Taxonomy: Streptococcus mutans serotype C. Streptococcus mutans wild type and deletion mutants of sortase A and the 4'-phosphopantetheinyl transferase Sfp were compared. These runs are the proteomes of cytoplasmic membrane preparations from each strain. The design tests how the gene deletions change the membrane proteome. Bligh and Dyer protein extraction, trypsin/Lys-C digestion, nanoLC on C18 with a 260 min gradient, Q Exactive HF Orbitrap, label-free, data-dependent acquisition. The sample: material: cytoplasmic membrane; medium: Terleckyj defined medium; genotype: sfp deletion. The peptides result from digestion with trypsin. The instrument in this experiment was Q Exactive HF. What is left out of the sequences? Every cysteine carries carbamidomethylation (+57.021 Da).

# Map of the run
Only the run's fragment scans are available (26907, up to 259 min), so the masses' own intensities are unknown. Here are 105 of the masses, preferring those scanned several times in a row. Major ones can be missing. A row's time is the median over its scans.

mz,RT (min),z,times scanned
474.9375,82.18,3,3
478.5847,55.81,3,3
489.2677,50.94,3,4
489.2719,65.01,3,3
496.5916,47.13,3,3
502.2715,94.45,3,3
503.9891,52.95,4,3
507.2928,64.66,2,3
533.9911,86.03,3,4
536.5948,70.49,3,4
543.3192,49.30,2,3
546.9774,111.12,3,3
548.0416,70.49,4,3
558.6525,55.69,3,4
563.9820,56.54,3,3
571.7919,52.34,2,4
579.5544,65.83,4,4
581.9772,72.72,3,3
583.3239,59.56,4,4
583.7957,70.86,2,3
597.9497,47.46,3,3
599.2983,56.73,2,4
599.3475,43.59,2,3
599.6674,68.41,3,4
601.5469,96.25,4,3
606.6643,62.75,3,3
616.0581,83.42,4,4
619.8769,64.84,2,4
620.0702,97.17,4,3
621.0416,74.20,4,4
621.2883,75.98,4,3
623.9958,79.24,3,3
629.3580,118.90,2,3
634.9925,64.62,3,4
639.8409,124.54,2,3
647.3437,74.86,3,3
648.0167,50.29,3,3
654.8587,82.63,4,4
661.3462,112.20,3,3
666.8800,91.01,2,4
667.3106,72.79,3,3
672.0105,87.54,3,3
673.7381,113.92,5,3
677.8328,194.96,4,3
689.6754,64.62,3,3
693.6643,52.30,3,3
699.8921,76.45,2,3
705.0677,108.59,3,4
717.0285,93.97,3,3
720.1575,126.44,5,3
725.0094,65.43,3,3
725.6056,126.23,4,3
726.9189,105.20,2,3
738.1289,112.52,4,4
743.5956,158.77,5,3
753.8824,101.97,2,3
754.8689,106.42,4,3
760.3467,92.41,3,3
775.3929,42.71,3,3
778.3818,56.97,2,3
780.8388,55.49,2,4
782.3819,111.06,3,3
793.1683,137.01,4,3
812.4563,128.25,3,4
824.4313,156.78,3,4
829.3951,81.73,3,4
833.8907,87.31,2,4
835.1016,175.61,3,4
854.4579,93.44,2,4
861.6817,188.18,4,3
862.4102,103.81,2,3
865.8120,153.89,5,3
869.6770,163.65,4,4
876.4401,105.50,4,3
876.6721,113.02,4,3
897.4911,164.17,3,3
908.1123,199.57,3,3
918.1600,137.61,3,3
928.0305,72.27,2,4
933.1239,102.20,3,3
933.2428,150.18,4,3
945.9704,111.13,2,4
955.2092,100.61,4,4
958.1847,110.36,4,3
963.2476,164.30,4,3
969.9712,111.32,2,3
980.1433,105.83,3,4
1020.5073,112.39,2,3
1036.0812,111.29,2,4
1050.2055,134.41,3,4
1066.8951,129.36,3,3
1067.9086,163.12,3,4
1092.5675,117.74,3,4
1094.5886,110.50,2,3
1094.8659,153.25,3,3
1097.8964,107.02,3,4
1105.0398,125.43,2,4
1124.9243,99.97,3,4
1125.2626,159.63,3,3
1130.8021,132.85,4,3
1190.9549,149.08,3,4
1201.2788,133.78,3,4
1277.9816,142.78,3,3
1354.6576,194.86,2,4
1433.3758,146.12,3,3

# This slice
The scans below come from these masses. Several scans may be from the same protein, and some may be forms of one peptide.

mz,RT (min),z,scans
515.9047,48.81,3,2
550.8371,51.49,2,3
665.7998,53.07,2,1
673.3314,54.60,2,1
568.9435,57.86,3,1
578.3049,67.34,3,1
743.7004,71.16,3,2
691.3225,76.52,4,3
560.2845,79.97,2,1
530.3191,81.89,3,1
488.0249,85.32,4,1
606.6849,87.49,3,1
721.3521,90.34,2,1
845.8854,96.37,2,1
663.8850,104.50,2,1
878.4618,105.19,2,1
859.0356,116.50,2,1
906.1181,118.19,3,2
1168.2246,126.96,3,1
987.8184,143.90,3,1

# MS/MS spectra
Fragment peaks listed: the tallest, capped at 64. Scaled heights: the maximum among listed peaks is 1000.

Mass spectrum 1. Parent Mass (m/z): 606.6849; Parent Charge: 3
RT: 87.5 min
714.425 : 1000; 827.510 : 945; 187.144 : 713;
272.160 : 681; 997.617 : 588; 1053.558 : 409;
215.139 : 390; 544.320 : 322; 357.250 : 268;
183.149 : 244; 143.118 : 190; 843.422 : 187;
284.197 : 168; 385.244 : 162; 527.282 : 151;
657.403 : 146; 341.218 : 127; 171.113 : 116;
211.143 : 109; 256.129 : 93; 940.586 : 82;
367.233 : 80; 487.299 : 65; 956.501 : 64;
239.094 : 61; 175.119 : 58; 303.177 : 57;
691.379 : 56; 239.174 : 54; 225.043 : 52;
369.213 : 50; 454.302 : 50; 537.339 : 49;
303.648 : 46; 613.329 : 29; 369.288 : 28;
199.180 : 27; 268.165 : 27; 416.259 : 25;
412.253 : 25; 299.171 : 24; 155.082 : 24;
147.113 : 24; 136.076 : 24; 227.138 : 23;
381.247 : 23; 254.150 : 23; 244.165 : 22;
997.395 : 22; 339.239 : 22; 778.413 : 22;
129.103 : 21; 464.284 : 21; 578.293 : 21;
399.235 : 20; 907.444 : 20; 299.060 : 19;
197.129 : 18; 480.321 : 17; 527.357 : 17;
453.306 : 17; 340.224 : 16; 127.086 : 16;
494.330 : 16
Likeliest peptide: TGPLIGIIPITEHLSEK
Estimated probability: 0.90
Close rivals: nothing close
Matched peaks:
714.425 : 1000 = ?; 827.510 : 945 = ?; 187.144 : 713 = ?;
272.160 : 681 = ?; 997.617 : 588 = ?; 1053.558 : 409 = y9;
215.139 : 390 = ?; 544.320 : 322 = ?; 357.250 : 268 = ?;
183.149 : 244 = ?; 143.118 : 190 = ?; 843.422 : 187 = y7;
284.197 : 168 = ?; 385.244 : 162 = ?; 527.282 : 151 = y9^2;
657.403 : 146 = ?; 341.218 : 127 = a4; 171.113 : 116 = ?;
211.143 : 109 = ?; 256.129 : 93 = b3; 940.586 : 82 = ?;
367.233 : 80 = ?; 487.299 : 65 = ?; 956.501 : 64 = y8;
239.094 : 61 = ?; 175.119 : 58 = ?; 303.177 : 57 = ?;
691.379 : 56 = ?; 239.174 : 54 = ?; 225.043 : 52 = ?;
369.213 : 50 = b4; 454.302 : 50 = ?; 537.339 : 49 = ?;
303.648 : 46 = ?; 613.329 : 29 = y5; 369.288 : 28 = ?;
199.180 : 27 = ?; 268.165 : 27 = ?; 416.259 : 25 = ?;
412.253 : 25 = ?; 299.171 : 24 = ?; 155.082 : 24 = ?;
147.113 : 24 = y1; 136.076 : 24 = ?; 227.138 : 23 = ?;
381.247 : 23 = ?; 254.150 : 23 = ?; 244.165 : 22 = ?;
997.395 : 22 = ?; 339.239 : 22 = ?; 778.413 : 22 = ?;
129.103 : 21 = y1-H2O; 464.284 : 21 = b5-H2O; 578.293 : 21 = ?;
399.235 : 20 = ?; 907.444 : 20 = ?; 299.060 : 19 = ?;
197.129 : 18 = ?; 480.321 : 17 = ?; 527.357 : 17 = ?;
453.306 : 17 = ?; 340.224 : 16 = ?; 127.086 : 16 = ?;
494.330 : 16 = ?

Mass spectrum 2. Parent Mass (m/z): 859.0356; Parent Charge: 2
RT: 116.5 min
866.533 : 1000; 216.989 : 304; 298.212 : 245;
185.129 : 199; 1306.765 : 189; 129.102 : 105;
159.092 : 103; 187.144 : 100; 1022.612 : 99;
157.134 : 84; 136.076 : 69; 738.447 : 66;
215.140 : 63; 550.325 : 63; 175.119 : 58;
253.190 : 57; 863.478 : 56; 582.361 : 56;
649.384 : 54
Likeliest peptide: ALIIGGGIGVPPLLEVAK
Estimated probability: 0.90
Close rivals: nothing close
Matched peaks:
866.533 : 1000 = y8; 216.989 : 304 = ?; 298.212 : 245 = b3;
185.129 : 199 = b2; 1306.765 : 189 = y14; 129.102 : 105 = y1-H2O;
159.092 : 103 = ?; 187.144 : 100 = ?; 1022.612 : 99 = y10;
157.134 : 84 = a2; 136.076 : 69 = ?; 738.447 : 66 = ?;
215.140 : 63 = ?; 550.325 : 63 = int PPLLE; 175.119 : 58 = ?;
253.190 : 57 = ?; 863.478 : 56 = ?; 582.361 : 56 = b7;
649.384 : 54 = ?

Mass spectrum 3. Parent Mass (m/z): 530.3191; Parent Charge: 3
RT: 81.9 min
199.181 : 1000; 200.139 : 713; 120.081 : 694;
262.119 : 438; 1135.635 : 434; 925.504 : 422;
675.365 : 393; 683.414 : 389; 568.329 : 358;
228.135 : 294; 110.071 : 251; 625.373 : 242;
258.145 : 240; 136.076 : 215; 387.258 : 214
Likeliest peptide: LLNLPLHISQALEK
Estimated probability: 0.60
Close rivals: none of these (0.40)
Matched peaks:
199.181 : 1000 = a2; 200.139 : 713 = int LN-CO; 120.081 : 694 = ?;
262.119 : 438 = ?; 1135.635 : 434 = y10; 925.504 : 422 = y8;
675.365 : 393 = y6; 683.414 : 389 = ?; 568.329 : 358 = y10^2;
228.135 : 294 = int LN; 110.071 : 251 = imm(H); 625.373 : 242 = ?;
258.145 : 240 = y2-H2O; 136.076 : 215 = ?; 387.258 : 214 = ?

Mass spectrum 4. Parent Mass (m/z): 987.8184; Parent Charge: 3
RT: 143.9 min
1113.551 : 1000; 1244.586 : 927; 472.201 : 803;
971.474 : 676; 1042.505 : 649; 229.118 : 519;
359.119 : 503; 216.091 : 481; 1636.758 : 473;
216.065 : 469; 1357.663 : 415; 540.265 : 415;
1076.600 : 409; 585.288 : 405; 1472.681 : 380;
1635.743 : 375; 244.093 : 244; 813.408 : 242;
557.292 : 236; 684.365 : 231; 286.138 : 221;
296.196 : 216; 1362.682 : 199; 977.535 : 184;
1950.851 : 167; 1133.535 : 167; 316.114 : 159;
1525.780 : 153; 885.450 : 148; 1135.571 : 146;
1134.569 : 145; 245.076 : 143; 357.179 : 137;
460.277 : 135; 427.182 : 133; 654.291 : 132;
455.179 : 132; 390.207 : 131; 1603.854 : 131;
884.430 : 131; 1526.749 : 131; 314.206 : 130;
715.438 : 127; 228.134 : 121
Likeliest peptide: no peptide assigned

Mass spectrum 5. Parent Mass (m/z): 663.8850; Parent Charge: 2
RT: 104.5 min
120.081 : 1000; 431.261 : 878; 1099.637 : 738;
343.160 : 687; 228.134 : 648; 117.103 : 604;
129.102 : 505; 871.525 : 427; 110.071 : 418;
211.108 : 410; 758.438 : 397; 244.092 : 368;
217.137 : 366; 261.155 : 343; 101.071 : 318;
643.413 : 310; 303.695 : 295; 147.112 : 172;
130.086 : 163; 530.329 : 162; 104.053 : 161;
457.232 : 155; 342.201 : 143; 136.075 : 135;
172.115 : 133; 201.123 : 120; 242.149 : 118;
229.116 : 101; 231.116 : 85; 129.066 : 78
Likeliest peptide: VQDLLDLVGLNK
Estimated probability: 0.99
Close rivals: nothing close
Matched peaks:
120.081 : 1000 = ?; 431.261 : 878 = y4; 1099.637 : 738 = y10;
343.160 : 687 = b3; 228.134 : 648 = b2; 117.103 : 604 = ?;
129.102 : 505 = y1-H2O; 871.525 : 427 = y8; 110.071 : 418 = ?;
211.108 : 410 = b2-NH3; 758.438 : 397 = y7; 244.092 : 368 = int QD;
217.137 : 366 = ?; 261.155 : 343 = y2; 101.071 : 318 = imm(Q);
643.413 : 310 = y6; 303.695 : 295 = ?; 147.112 : 172 = y1;
130.086 : 163 = y1-NH3; 530.329 : 162 = y5; 104.053 : 161 = ?;
457.232 : 155 = ?; 342.201 : 143 = int DLL; 136.075 : 135 = ?;
172.115 : 133 = ?; 201.123 : 120 = int DL-CO; 242.149 : 118 = ?;
229.116 : 101 = int DL; 231.116 : 85 = ?; 129.066 : 78 = ?

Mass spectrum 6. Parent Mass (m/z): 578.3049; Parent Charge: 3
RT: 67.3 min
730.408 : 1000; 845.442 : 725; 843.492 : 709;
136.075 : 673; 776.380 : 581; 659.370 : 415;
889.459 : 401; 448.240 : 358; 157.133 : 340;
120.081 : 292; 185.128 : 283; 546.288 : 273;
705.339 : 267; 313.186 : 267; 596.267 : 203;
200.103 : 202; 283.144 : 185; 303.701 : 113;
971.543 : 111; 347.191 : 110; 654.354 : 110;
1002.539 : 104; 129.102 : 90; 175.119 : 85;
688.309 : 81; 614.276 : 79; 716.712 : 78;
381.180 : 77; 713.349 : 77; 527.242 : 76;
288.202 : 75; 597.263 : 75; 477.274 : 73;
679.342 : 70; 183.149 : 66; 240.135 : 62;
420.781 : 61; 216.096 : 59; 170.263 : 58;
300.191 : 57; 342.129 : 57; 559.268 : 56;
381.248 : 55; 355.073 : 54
Likeliest peptide: ESLSQSVILAQETAEK
Estimated probability: 0.90
Close rivals: nothing close
Matched peaks:
730.408 : 1000 = ?; 845.442 : 725 = ?; 843.492 : 709 = ?;
136.075 : 673 = ?; 776.380 : 581 = y7; 659.370 : 415 = ?;
889.459 : 401 = y8; 448.240 : 358 = y4; 157.133 : 340 = ?;
120.081 : 292 = ?; 185.128 : 283 = ?; 546.288 : 273 = ?;
705.339 : 267 = y6; 313.186 : 267 = int LAQ; 596.267 : 203 = ?;
200.103 : 202 = ?; 283.144 : 185 = ?; 303.701 : 113 = ?;
971.543 : 111 = ?; 347.191 : 110 = y3; 654.354 : 110 = ?;
1002.539 : 104 = y9; 129.102 : 90 = y1-H2O; 175.119 : 85 = ?;
688.309 : 81 = y6-NH3; 614.276 : 79 = b6-H2O; 716.712 : 78 = ?;
381.180 : 77 = ?; 713.349 : 77 = b7-H2O; 527.242 : 76 = b5-H2O;
288.202 : 75 = ?; 597.263 : 75 = ?; 477.274 : 73 = ?;
679.342 : 70 = ?; 183.149 : 66 = ?; 240.135 : 62 = ?;
420.781 : 61 = ?; 216.096 : 59 = ?; 170.263 : 58 = ?;
300.191 : 57 = int SVI; 342.129 : 57 = ?; 559.268 : 56 = y5-H2O;
381.248 : 55 = ?; 355.073 : 54 = ?

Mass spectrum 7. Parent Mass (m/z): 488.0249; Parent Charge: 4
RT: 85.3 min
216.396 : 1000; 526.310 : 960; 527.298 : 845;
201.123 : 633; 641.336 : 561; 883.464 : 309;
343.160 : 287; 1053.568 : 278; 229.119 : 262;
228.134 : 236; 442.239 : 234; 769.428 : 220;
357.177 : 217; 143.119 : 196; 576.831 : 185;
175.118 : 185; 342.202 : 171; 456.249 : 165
Compared with scan 5, this peptide measures about 622.32 Da heavier. Shared peaks include that scan's b2 and b3. Shifted by that mass: scan 5's y1 to 769.428 (y6 here), y2 to 883.464 (y7 here), y4 to 1053.568 (y9 here).
Likeliest peptide: VQDLLDLVGLNKDHLTR
Estimated probability: 0.99
Close rivals: nothing close
Matched peaks:
216.396 : 1000 = ?; 526.310 : 960 = y4; 527.298 : 845 = y9^2;
201.123 : 633 = int DL-CO; 641.336 : 561 = y5; 883.464 : 309 = y7;
343.160 : 287 = b3; 1053.568 : 278 = y9; 229.119 : 262 = int DL;
228.134 : 236 = b2; 442.239 : 234 = y7^2; 769.428 : 220 = y6;
357.177 : 217 = int QDL; 143.119 : 196 = ?; 576.831 : 185 = y10^2;
175.118 : 185 = y1; 342.202 : 171 = int DLL; 456.249 : 165 = b4

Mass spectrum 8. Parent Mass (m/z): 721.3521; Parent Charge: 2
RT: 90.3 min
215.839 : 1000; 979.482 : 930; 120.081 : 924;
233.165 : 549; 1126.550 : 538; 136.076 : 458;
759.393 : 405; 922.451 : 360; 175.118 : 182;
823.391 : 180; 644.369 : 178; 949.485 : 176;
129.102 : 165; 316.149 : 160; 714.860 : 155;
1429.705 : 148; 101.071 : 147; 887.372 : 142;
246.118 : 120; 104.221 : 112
Likeliest peptide: SDIFGYDLVAGER
Estimated probability: 0.99
Close rivals: nothing close
Matched peaks:
215.839 : 1000 = ?; 979.482 : 930 = y9; 120.081 : 924 = imm(F);
233.165 : 549 = ?; 1126.550 : 538 = y10; 136.076 : 458 = imm(Y);
759.393 : 405 = y7; 922.451 : 360 = ?; 175.118 : 182 = y1;
823.391 : 180 = ?; 644.369 : 178 = y6; 949.485 : 176 = ?;
129.102 : 165 = ?; 316.149 : 160 = b3; 714.860 : 155 = ?;
1429.705 : 148 = ?; 101.071 : 147 = ?; 887.372 : 142 = ?;
246.118 : 120 = ?; 104.221 : 112 = ?

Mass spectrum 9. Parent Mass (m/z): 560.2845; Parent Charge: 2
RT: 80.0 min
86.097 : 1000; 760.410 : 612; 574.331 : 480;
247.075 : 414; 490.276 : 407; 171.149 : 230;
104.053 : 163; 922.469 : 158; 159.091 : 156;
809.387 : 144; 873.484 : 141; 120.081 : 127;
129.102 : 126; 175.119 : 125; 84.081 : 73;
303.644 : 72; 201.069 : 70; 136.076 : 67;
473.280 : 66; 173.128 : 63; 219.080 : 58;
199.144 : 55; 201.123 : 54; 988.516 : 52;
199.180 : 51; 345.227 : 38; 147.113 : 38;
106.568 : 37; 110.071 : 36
Likeliest peptide: MDIWTQLGR
Estimated probability: 0.99
Close rivals: nothing close
Matched peaks:
86.097 : 1000 = imm(L/I); 760.410 : 612 = y6; 574.331 : 480 = y5;
247.075 : 414 = b2; 490.276 : 407 = ?; 171.149 : 230 = ?;
104.053 : 163 = imm(M); 922.469 : 158 = ?; 159.091 : 156 = imm(W);
809.387 : 144 = ?; 873.484 : 141 = y7; 120.081 : 127 = ?;
129.102 : 126 = ?; 175.119 : 125 = y1; 84.081 : 73 = ?;
303.644 : 72 = ?; 201.069 : 70 = ?; 136.076 : 67 = ?;
473.280 : 66 = y4; 173.128 : 63 = ?; 219.080 : 58 = a2;
199.144 : 55 = ?; 201.123 : 54 = ?; 988.516 : 52 = y8;
199.180 : 51 = ?; 345.227 : 38 = y3; 147.113 : 38 = ?;
106.568 : 37 = ?; 110.071 : 36 = ?

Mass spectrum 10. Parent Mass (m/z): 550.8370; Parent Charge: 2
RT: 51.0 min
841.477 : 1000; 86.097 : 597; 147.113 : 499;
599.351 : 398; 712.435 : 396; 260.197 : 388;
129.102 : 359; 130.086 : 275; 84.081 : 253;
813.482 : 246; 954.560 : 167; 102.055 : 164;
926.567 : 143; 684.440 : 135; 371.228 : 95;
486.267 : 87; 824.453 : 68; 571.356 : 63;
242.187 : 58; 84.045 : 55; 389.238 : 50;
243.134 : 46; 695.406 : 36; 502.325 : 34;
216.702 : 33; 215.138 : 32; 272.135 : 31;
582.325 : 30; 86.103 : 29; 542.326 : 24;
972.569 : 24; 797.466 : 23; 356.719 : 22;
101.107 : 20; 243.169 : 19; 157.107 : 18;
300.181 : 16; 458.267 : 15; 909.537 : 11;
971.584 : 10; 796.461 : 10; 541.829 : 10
Likeliest peptide: VSGNKIIELK
Estimated probability: 0.75
Close rivals: none of these (0.25)
Matched peaks:
841.477 : 1000 = b8; 86.097 : 597 = imm(L/I); 147.113 : 499 = y1;
599.351 : 398 = b6; 712.435 : 396 = b7; 260.197 : 388 = y2;
129.102 : 359 = y1-H2O; 130.086 : 275 = y1-NH3; 84.081 : 253 = imm(K-NH3);
813.482 : 246 = a8; 954.560 : 167 = b9; 102.055 : 164 = imm(E);
926.567 : 143 = a9; 684.440 : 135 = a7; 371.228 : 95 = y3-H2O;
486.267 : 87 = b5; 824.453 : 68 = b8-NH3; 571.356 : 63 = a6;
242.187 : 58 = y2-H2O; 84.045 : 55 = imm(E-H2O); 389.238 : 50 = y3;
243.134 : 46 = int IE; 695.406 : 36 = b7-NH3; 502.325 : 34 = y4;
216.702 : 33 = ?; 215.138 : 32 = int IE-CO; 272.135 : 31 = ?;
582.325 : 30 = b6-NH3; 86.103 : 29 = ?; 542.326 : 24 = precursor-NH3^2;
972.569 : 24 = ?; 797.466 : 23 = ?; 356.719 : 22 = b7^2;
101.107 : 20 = imm(K); 243.169 : 19 = y2-NH3; 157.107 : 18 = ?;
300.181 : 16 = b6^2; 458.267 : 15 = ?; 909.537 : 11 = ?;
971.584 : 10 = ?; 796.461 : 10 = ?; 541.829 : 10 = precursor-H2O^2

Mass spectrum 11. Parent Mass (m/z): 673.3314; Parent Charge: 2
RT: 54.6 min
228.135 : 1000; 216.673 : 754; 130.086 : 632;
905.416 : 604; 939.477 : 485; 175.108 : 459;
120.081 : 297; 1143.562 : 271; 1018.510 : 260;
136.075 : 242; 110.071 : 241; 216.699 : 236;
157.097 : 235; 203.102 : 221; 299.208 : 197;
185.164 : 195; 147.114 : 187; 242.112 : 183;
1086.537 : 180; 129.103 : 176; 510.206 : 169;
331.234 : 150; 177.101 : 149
Likeliest peptide: TTGFSSQTFLEK
Estimated probability: 0.90
Close rivals: nothing close
Matched peaks:
228.135 : 1000 = ?; 216.673 : 754 = ?; 130.086 : 632 = y1-NH3;
905.416 : 604 = ?; 939.477 : 485 = y8; 175.108 : 459 = a2;
120.081 : 297 = imm(F); 1143.562 : 271 = y10; 1018.510 : 260 = ?;
136.075 : 242 = ?; 110.071 : 241 = ?; 216.699 : 236 = ?;
157.097 : 235 = ?; 203.102 : 221 = b2; 299.208 : 197 = ?;
185.164 : 195 = ?; 147.114 : 187 = y1; 242.112 : 183 = b3-H2O;
1086.537 : 180 = y9; 129.103 : 176 = y1-H2O; 510.206 : 169 = ?;
331.234 : 150 = ?; 177.101 : 149 = ?

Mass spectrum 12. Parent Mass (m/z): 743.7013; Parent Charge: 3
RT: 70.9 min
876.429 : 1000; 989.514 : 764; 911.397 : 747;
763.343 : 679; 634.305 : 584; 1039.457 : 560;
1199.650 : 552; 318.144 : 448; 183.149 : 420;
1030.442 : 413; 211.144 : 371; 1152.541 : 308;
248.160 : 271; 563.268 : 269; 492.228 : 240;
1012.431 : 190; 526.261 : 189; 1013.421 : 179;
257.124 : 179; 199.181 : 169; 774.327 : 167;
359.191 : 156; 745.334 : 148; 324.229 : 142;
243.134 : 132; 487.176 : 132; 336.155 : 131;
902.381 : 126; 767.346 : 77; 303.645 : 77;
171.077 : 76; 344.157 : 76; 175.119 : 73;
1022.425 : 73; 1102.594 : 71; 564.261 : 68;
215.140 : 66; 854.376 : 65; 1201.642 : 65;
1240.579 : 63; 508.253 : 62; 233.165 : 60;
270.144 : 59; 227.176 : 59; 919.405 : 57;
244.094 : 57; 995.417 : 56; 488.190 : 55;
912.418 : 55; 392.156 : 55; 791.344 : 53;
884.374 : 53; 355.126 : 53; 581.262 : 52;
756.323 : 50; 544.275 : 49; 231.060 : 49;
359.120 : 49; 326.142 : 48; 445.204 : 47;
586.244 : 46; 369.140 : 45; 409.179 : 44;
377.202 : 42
Likeliest peptide: AGQSTVDDQQPLIIEAADETK
Estimated probability: 0.99
Close rivals: nothing close
Matched peaks:
876.429 : 1000 = y8; 989.514 : 764 = y9; 911.397 : 747 = ?;
763.343 : 679 = y7; 634.305 : 584 = y6; 1039.457 : 560 = ?;
1199.650 : 552 = y11; 318.144 : 448 = ?; 183.149 : 420 = int PL-CO;
1030.442 : 413 = b10; 211.144 : 371 = int PL; 1152.541 : 308 = ?;
248.160 : 271 = y2; 563.268 : 269 = y5; 492.228 : 240 = y4;
1012.431 : 190 = b10-H2O; 526.261 : 189 = b6-H2O; 1013.421 : 179 = b10-NH3;
257.124 : 179 = b3; 199.181 : 169 = int LI-CO; 774.327 : 167 = b8;
359.191 : 156 = y3-H2O; 745.334 : 148 = y7-H2O; 324.229 : 142 = int PLI;
243.134 : 132 = int IE; 487.176 : 132 = int DDQQ; 336.155 : 131 = ?;
902.381 : 126 = b9; 767.346 : 77 = ?; 303.645 : 77 = ?;
171.077 : 76 = ?; 344.157 : 76 = b4; 175.119 : 73 = ?;
1022.425 : 73 = ?; 1102.594 : 71 = y10; 564.261 : 68 = ?;
215.140 : 66 = int IE-CO; 854.376 : 65 = ?; 1201.642 : 65 = ?;
1240.579 : 63 = b12; 508.253 : 62 = ?; 233.165 : 60 = ?;
270.144 : 59 = ?; 227.176 : 59 = int LI; 919.405 : 57 = ?;
244.094 : 57 = int DQ; 995.417 : 56 = ?; 488.190 : 55 = ?;
912.418 : 55 = ?; 392.156 : 55 = ?; 791.344 : 53 = ?;
884.374 : 53 = b9-H2O; 355.126 : 53 = ?; 581.262 : 52 = ?;
756.323 : 50 = b8-H2O; 544.275 : 49 = b6; 231.060 : 49 = int DD;
359.120 : 49 = int DDQ; 326.142 : 48 = b4-H2O; 445.204 : 47 = b5;
586.244 : 46 = ?; 369.140 : 45 = ?; 409.179 : 44 = ?;
377.202 : 42 = y3
Likely interfering peptide: STFLQGSWNYER/2 at m/z 744.35, with 175.119 y1, 336.155 b3, 767.346 y5, 854.376 y6, 911.397 y7, 1039.457 y8, 1152.541 y9

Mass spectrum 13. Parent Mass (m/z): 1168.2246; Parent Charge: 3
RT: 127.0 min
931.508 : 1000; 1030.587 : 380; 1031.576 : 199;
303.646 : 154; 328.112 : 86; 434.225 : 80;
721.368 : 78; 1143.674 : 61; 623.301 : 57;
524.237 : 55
Likeliest peptide: DALPDDLTVYNVAGTNSYDGDYIVPITSVETGK
Estimated probability: 0.60
Close rivals: none of these (0.40)
Matched peaks:
931.508 : 1000 = y9; 1030.587 : 380 = y10; 1031.576 : 199 = ?;
303.646 : 154 = ?; 328.112 : 86 = int PDD; 434.225 : 80 = y4;
721.368 : 78 = y7; 1143.674 : 61 = y11; 623.301 : 57 = ?;
524.237 : 55 = ?

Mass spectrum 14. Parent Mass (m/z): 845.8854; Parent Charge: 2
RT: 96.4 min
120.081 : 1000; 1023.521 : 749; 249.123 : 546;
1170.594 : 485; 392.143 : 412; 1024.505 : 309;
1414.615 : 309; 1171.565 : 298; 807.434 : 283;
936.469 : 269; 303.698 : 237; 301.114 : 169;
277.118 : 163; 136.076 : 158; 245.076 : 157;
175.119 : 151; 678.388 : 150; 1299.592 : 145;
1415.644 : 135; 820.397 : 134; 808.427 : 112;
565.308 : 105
Likeliest peptide: FEDEFSEELYNLR
Estimated probability: 0.99
Close rivals: nothing close
Matched peaks:
120.081 : 1000 = imm(F); 1023.521 : 749 = y8; 249.123 : 546 = a2;
1170.594 : 485 = y9; 392.143 : 412 = b3; 1024.505 : 309 = ?;
1414.615 : 309 = ?; 1171.565 : 298 = ?; 807.434 : 283 = y6;
936.469 : 269 = y7; 303.698 : 237 = ?; 301.114 : 169 = ?;
277.118 : 163 = b2; 136.076 : 158 = imm(Y); 245.076 : 157 = int ED;
175.119 : 151 = y1; 678.388 : 150 = y5; 1299.592 : 145 = ?;
1415.644 : 135 = ?; 820.397 : 134 = ?; 808.427 : 112 = ?;
565.308 : 105 = y4

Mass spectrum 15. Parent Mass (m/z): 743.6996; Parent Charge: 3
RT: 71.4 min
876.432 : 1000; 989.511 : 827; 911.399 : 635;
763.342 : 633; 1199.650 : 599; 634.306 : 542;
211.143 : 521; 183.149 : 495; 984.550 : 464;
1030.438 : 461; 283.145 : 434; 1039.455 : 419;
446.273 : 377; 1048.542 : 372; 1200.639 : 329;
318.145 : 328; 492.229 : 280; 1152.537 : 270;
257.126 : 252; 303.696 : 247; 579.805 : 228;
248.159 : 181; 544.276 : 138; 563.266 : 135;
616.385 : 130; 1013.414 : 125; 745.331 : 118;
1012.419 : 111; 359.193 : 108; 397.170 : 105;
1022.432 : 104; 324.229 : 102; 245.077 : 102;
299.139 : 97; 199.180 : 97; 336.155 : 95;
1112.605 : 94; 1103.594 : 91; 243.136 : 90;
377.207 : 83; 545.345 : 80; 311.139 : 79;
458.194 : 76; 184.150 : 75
Same precursor as scan 12. Shared peaks include that scan's y3, y4, y5, y6, y7, y8, y9 and y11.
Likeliest peptide: AGQSTVDDQQPLIIEAADETK
Estimated probability: 0.99
Close rivals: nothing close
Matched peaks:
876.432 : 1000 = y8; 989.511 : 827 = y9; 911.399 : 635 = ?;
763.342 : 633 = y7; 1199.650 : 599 = y11; 634.306 : 542 = y6;
211.143 : 521 = int PL; 183.149 : 495 = int PL-CO; 984.550 : 464 = ?;
1030.438 : 461 = b10; 283.145 : 434 = ?; 1039.455 : 419 = ?;
446.273 : 377 = ?; 1048.542 : 372 = ?; 1200.639 : 329 = ?;
318.145 : 328 = ?; 492.229 : 280 = y4; 1152.537 : 270 = ?;
257.126 : 252 = b3; 303.696 : 247 = ?; 579.805 : 228 = ?;
248.159 : 181 = y2; 544.276 : 138 = b6; 563.266 : 135 = y5;
616.385 : 130 = ?; 1013.414 : 125 = b10-NH3; 745.331 : 118 = y7-H2O;
1012.419 : 111 = b10-H2O; 359.193 : 108 = y3-H2O; 397.170 : 105 = ?;
1022.432 : 104 = ?; 324.229 : 102 = int PLI; 245.077 : 102 = int DE;
299.139 : 97 = ?; 199.180 : 97 = ?; 336.155 : 95 = ?;
1112.605 : 94 = ?; 1103.594 : 91 = ?; 243.136 : 90 = int IE;
377.207 : 83 = y3; 545.345 : 80 = ?; 311.139 : 79 = ?;
458.194 : 76 = ?; 184.150 : 75 = int PL-CO+i

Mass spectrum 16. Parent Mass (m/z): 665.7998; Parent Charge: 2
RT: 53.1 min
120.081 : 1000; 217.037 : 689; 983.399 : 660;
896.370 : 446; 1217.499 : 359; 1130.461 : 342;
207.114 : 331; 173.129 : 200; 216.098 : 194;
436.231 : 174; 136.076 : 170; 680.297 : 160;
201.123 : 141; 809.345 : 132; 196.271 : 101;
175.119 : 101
Likeliest peptide: ISFSSEEDFNR
Estimated probability: 0.99
Close rivals: nothing close
Matched peaks:
120.081 : 1000 = imm(F); 217.037 : 689 = ?; 983.399 : 660 = y8;
896.370 : 446 = y7; 1217.499 : 359 = y10; 1130.461 : 342 = y9;
207.114 : 331 = ?; 173.129 : 200 = a2; 216.098 : 194 = ?;
436.231 : 174 = y3; 136.076 : 170 = ?; 680.297 : 160 = y5;
201.123 : 141 = b2; 809.345 : 132 = y6; 196.271 : 101 = ?;
175.119 : 101 = y1

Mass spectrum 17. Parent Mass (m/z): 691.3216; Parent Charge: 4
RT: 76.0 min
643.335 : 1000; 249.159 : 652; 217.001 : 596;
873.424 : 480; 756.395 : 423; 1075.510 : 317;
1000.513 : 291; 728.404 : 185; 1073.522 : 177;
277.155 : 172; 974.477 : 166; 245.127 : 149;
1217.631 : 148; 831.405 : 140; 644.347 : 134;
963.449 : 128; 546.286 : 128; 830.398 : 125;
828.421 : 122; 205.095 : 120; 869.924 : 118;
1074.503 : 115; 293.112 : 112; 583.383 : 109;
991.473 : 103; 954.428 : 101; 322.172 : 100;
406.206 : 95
Likeliest peptide: LYELNPEHMTHGYWYANPGDNIK
Estimated probability: 0.60
Close rivals: none of these (0.40)
Matched peaks:
643.335 : 1000 = y6; 249.159 : 652 = a2; 217.001 : 596 = ?;
873.424 : 480 = ?; 756.395 : 423 = ?; 1075.510 : 317 = ?;
1000.513 : 291 = ?; 728.404 : 185 = ?; 1073.522 : 177 = ?;
277.155 : 172 = b2; 974.477 : 166 = ?; 245.127 : 149 = ?;
1217.631 : 148 = ?; 831.405 : 140 = ?; 644.347 : 134 = ?;
963.449 : 128 = ?; 546.286 : 128 = y5; 830.398 : 125 = ?;
828.421 : 122 = y8; 205.095 : 120 = ?; 869.924 : 118 = ?;
1074.503 : 115 = ?; 293.112 : 112 = ?; 583.383 : 109 = ?;
991.473 : 103 = y9; 954.428 : 101 = ?; 322.172 : 100 = y6^2;
406.206 : 95 = y8-NH3^2
Likely interfering peptide: DRSVANIPFVTPSQDLDAK/3 at m/z 691.69, with 756.395 b7, 873.424 y8, 974.477 y9, 1000.513 b9

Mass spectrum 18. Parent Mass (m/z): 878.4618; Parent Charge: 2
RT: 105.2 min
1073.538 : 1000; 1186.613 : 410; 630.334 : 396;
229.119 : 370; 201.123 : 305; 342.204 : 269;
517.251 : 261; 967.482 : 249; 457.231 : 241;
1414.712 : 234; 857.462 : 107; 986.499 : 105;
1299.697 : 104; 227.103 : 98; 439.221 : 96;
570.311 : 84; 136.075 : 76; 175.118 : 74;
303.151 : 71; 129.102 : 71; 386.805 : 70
Likeliest peptide: EVLDLISENILNNNR
Estimated probability: 0.99
Close rivals: nothing close
Matched peaks:
1073.538 : 1000 = y9; 1186.613 : 410 = y10; 630.334 : 396 = y5;
229.119 : 370 = b2; 201.123 : 305 = a2; 342.204 : 269 = b3;
517.251 : 261 = y4; 967.482 : 249 = ?; 457.231 : 241 = b4;
1414.712 : 234 = y12; 857.462 : 107 = y7; 986.499 : 105 = y8;
1299.697 : 104 = y11; 227.103 : 98 = ?; 439.221 : 96 = b4-H2O;
570.311 : 84 = b5; 136.075 : 76 = ?; 175.118 : 74 = y1;
303.151 : 71 = ?; 129.102 : 71 = ?; 386.805 : 70 = ?

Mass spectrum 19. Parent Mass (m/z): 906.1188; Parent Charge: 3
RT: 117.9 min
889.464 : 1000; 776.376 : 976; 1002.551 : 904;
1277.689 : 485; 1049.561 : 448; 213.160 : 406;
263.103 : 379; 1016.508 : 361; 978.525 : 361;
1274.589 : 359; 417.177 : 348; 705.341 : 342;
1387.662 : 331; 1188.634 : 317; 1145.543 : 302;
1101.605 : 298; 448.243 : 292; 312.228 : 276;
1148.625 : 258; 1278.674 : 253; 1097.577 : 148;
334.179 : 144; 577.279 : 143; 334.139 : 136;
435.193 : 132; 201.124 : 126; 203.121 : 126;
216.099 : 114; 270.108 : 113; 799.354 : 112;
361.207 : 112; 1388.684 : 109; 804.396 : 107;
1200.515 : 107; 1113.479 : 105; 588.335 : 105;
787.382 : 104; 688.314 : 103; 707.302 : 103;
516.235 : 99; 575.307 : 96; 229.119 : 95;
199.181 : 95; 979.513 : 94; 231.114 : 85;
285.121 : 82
Against scan 6, the neutral mass is about 983.44 Da heavier. Recurring here: that scan's y4, y6, y7, y8 and y9.
Likeliest peptide: LGYFDEMKESLSQSVILAQETAEK
Estimated probability: 0.90
Close rivals: nothing close
Matched peaks:
889.464 : 1000 = y8; 776.376 : 976 = y7; 1002.551 : 904 = y9;
1277.689 : 485 = ?; 1049.561 : 448 = ?; 213.160 : 406 = int VI;
263.103 : 379 = int FD; 1016.508 : 361 = ?; 978.525 : 361 = ?;
1274.589 : 359 = ?; 417.177 : 348 = ?; 705.341 : 342 = y6;
1387.662 : 331 = ?; 1188.634 : 317 = y11; 1145.543 : 302 = ?;
1101.605 : 298 = y10; 448.243 : 292 = y4; 312.228 : 276 = ?;
1148.625 : 258 = ?; 1278.674 : 253 = ?; 1097.577 : 148 = ?;
334.179 : 144 = b3; 577.279 : 143 = y5; 334.139 : 136 = ?;
435.193 : 132 = ?; 201.124 : 126 = int SL; 203.121 : 126 = ?;
216.099 : 114 = int SQ; 270.108 : 113 = ?; 799.354 : 112 = b14-H2O^2;
361.207 : 112 = ?; 1388.684 : 109 = ?; 804.396 : 107 = ?;
1200.515 : 107 = b10; 1113.479 : 105 = b9; 588.335 : 105 = ?;
787.382 : 104 = ?; 688.314 : 103 = y6-NH3; 707.302 : 103 = b6-H2O;
516.235 : 99 = ?; 575.307 : 96 = ?; 229.119 : 95 = ?;
199.181 : 95 = ?; 979.513 : 94 = ?; 231.114 : 85 = ?;
285.121 : 82 = ?

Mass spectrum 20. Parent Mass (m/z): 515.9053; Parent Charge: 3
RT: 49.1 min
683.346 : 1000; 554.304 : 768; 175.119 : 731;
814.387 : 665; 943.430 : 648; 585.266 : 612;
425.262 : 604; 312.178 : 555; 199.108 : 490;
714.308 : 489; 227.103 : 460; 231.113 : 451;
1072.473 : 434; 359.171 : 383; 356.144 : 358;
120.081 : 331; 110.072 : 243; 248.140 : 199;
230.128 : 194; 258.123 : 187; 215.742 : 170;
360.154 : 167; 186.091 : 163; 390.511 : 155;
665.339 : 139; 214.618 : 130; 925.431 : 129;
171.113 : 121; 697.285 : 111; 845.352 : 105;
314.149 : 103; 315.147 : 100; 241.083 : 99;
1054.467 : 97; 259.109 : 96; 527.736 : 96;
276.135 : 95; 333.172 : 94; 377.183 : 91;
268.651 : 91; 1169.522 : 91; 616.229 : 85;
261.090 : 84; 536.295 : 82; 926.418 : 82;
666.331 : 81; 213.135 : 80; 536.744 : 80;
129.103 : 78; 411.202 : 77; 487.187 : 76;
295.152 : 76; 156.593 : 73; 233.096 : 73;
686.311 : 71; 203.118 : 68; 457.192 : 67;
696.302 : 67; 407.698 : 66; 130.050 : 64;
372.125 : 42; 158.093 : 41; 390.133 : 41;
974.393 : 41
Likeliest peptide: QFTPEEMEELHR
Estimated probability: 0.99
Close rivals: nothing close
Matched peaks:
683.346 : 1000 = y5; 554.304 : 768 = y4; 175.119 : 731 = y1;
814.387 : 665 = y6; 943.430 : 648 = y7; 585.266 : 612 = y9^2;
425.262 : 604 = y3; 312.178 : 555 = y2; 199.108 : 490 = int TP;
714.308 : 489 = b6-H2O; 227.103 : 460 = int PE; 231.113 : 451 = ?;
1072.473 : 434 = y8; 359.171 : 383 = b3-H2O; 356.144 : 358 = int PEE;
120.081 : 331 = imm(F); 110.072 : 243 = imm(H); 248.140 : 199 = a2;
230.128 : 194 = ?; 258.123 : 187 = b2-H2O; 215.742 : 170 = ?;
360.154 : 167 = b3-NH3; 186.091 : 163 = ?; 390.511 : 155 = y9^3;
665.339 : 139 = y5-H2O; 214.618 : 130 = ?; 925.431 : 129 = ?;
171.113 : 121 = int TP-CO; 697.285 : 111 = ?; 845.352 : 105 = b7-H2O;
314.149 : 103 = ?; 315.147 : 100 = ?; 241.083 : 99 = ?;
1054.467 : 97 = y8-H2O; 259.109 : 96 = b2-NH3; 527.736 : 96 = y8-H2O^2;
276.135 : 95 = b2; 333.172 : 94 = y5-H2O^2; 377.183 : 91 = b3;
268.651 : 91 = y4-H2O^2; 1169.522 : 91 = y9; 616.229 : 85 = int PEEME;
261.090 : 84 = int EM; 536.295 : 82 = y4-H2O; 926.418 : 82 = ?;
666.331 : 81 = ?; 213.135 : 80 = y3^2; 536.744 : 80 = y8^2;
129.103 : 78 = ?; 411.202 : 77 = ?; 487.187 : 76 = int PEEM;
295.152 : 76 = y2-NH3; 156.593 : 73 = y2^2; 233.096 : 73 = int EM-CO;
686.311 : 71 = ?; 203.118 : 68 = ?; 457.192 : 67 = int TPEE;
696.302 : 67 = ?; 407.698 : 66 = y6^2; 130.050 : 64 = ?;
372.125 : 42 = int EEM-H2O; 158.093 : 41 = y1-NH3; 390.133 : 41 = int EEM;
974.393 : 41 = b8-H2O

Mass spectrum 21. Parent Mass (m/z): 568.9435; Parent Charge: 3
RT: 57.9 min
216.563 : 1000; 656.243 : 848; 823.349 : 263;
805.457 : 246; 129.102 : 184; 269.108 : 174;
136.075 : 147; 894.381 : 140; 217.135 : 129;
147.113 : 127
Likeliest peptide: MHDSANPFVQNFVAK
Estimated probability: 0.90
Close rivals: nothing close
Matched peaks:
216.563 : 1000 = ?; 656.243 : 848 = b6; 823.349 : 263 = ?;
805.457 : 246 = y7; 129.102 : 184 = y1-H2O; 269.108 : 174 = b2;
136.075 : 147 = ?; 894.381 : 140 = ?; 217.135 : 129 = ?;
147.113 : 127 = y1

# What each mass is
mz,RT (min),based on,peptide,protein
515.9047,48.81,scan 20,QFTPEEMEELHR,DivIVA domain-containing protein (A0AAX1K0I7)
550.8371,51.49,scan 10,VSGNKIIELK (uncertain),-
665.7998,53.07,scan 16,ISFSSEEDFNR,ParB/RepB/Spo0J family partition protein (A0AAX1K1B7)
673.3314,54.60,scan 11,TTGFSSQTFLEK,LytR family transcriptional regulator (A0AAX1K4A1)
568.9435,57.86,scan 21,MHDSANPFVQNFVAK,LytR family transcriptional regulator (A0AAX1K4A1)
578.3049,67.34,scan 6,ESLSQSVILAQETAEK,DivIVA domain-containing protein (A0AAX1K0I7)
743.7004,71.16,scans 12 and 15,AGQSTVDDQQPLIIEAADETK,DivIVA domain-containing protein (A0AAX1K0I7)
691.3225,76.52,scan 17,LYELNPEHMTHGYWYANPGDNIK (uncertain),"LysM peptidoglycan-binding domain-containing protein (A0AAX1K4R4), if the peptide is right"
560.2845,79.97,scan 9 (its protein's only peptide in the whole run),MDIWTQLGR,GNAT family N-acetyltransferase (A0AAX1K2S3) (rests on one peptide)
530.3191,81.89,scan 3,LLNLPLHISQALEK (uncertain),"ParB/RepB/Spo0J family partition protein (A0AAX1K1B7), if the peptide is right"
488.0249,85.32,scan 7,VQDLLDLVGLNKDHLTR,oppF
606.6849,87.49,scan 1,TGPLIGIIPITEHLSEK,Cys-tRNA(Pro)/Cys-tRNA(Cys) deacylase (A0AAX1K4T4)
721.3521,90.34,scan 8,SDIFGYDLVAGER,ParB/RepB/Spo0J family partition protein (A0AAX1K1B7)
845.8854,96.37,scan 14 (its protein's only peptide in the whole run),FEDEFSEELYNLR,peptidylprolyl isomerase (A0AAX1JZU1) (rests on one peptide)
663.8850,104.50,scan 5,VQDLLDLVGLNK,oppF
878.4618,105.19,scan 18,EVLDLISENILNNNR,Alpha/beta hydrolase (A0AAX1K294)
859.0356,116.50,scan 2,ALIIGGGIGVPPLLEVAK,pyrK
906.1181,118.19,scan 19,LGYFDEMKESLSQSVILAQETAEK,DivIVA domain-containing protein (A0AAX1K0I7)
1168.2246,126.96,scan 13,DALPDDLTVYNVAGTNSYDGDYIVPITSVETGK (uncertain),"Alpha/beta hydrolase (A0AAX1K294), if the peptide is right"
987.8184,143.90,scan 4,unlabelled,-

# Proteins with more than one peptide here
- Scans 5 and 7: 2 peptides of Oligopeptide transport ATP-binding protein OppF (oppF, P72479). These scans cover residues 133-149 of its 308 residues.
- Scans 6, 12, 15, 19 and 20: 4 peptides of DivIVA domain-containing protein (IGS65_005155, A0AAX1K0I7). These scans cover residues 57-80, 203-214 and 228-248 of its 271 residues.
- Scans 8 and 16: 2 peptides of ParB/RepB/Spo0J family partition protein (IGS65_007605, A0AAX1K1B7). These scans cover residues 51-63 and 241-251 of its 257 residues. Scan 3 may belong here too.
- Scans 11 and 21: 2 peptides of LytR family transcriptional regulator (IGS65_002190, A0AAX1K4A1). These scans cover residues 141-155 and 212-223 of its 255 residues.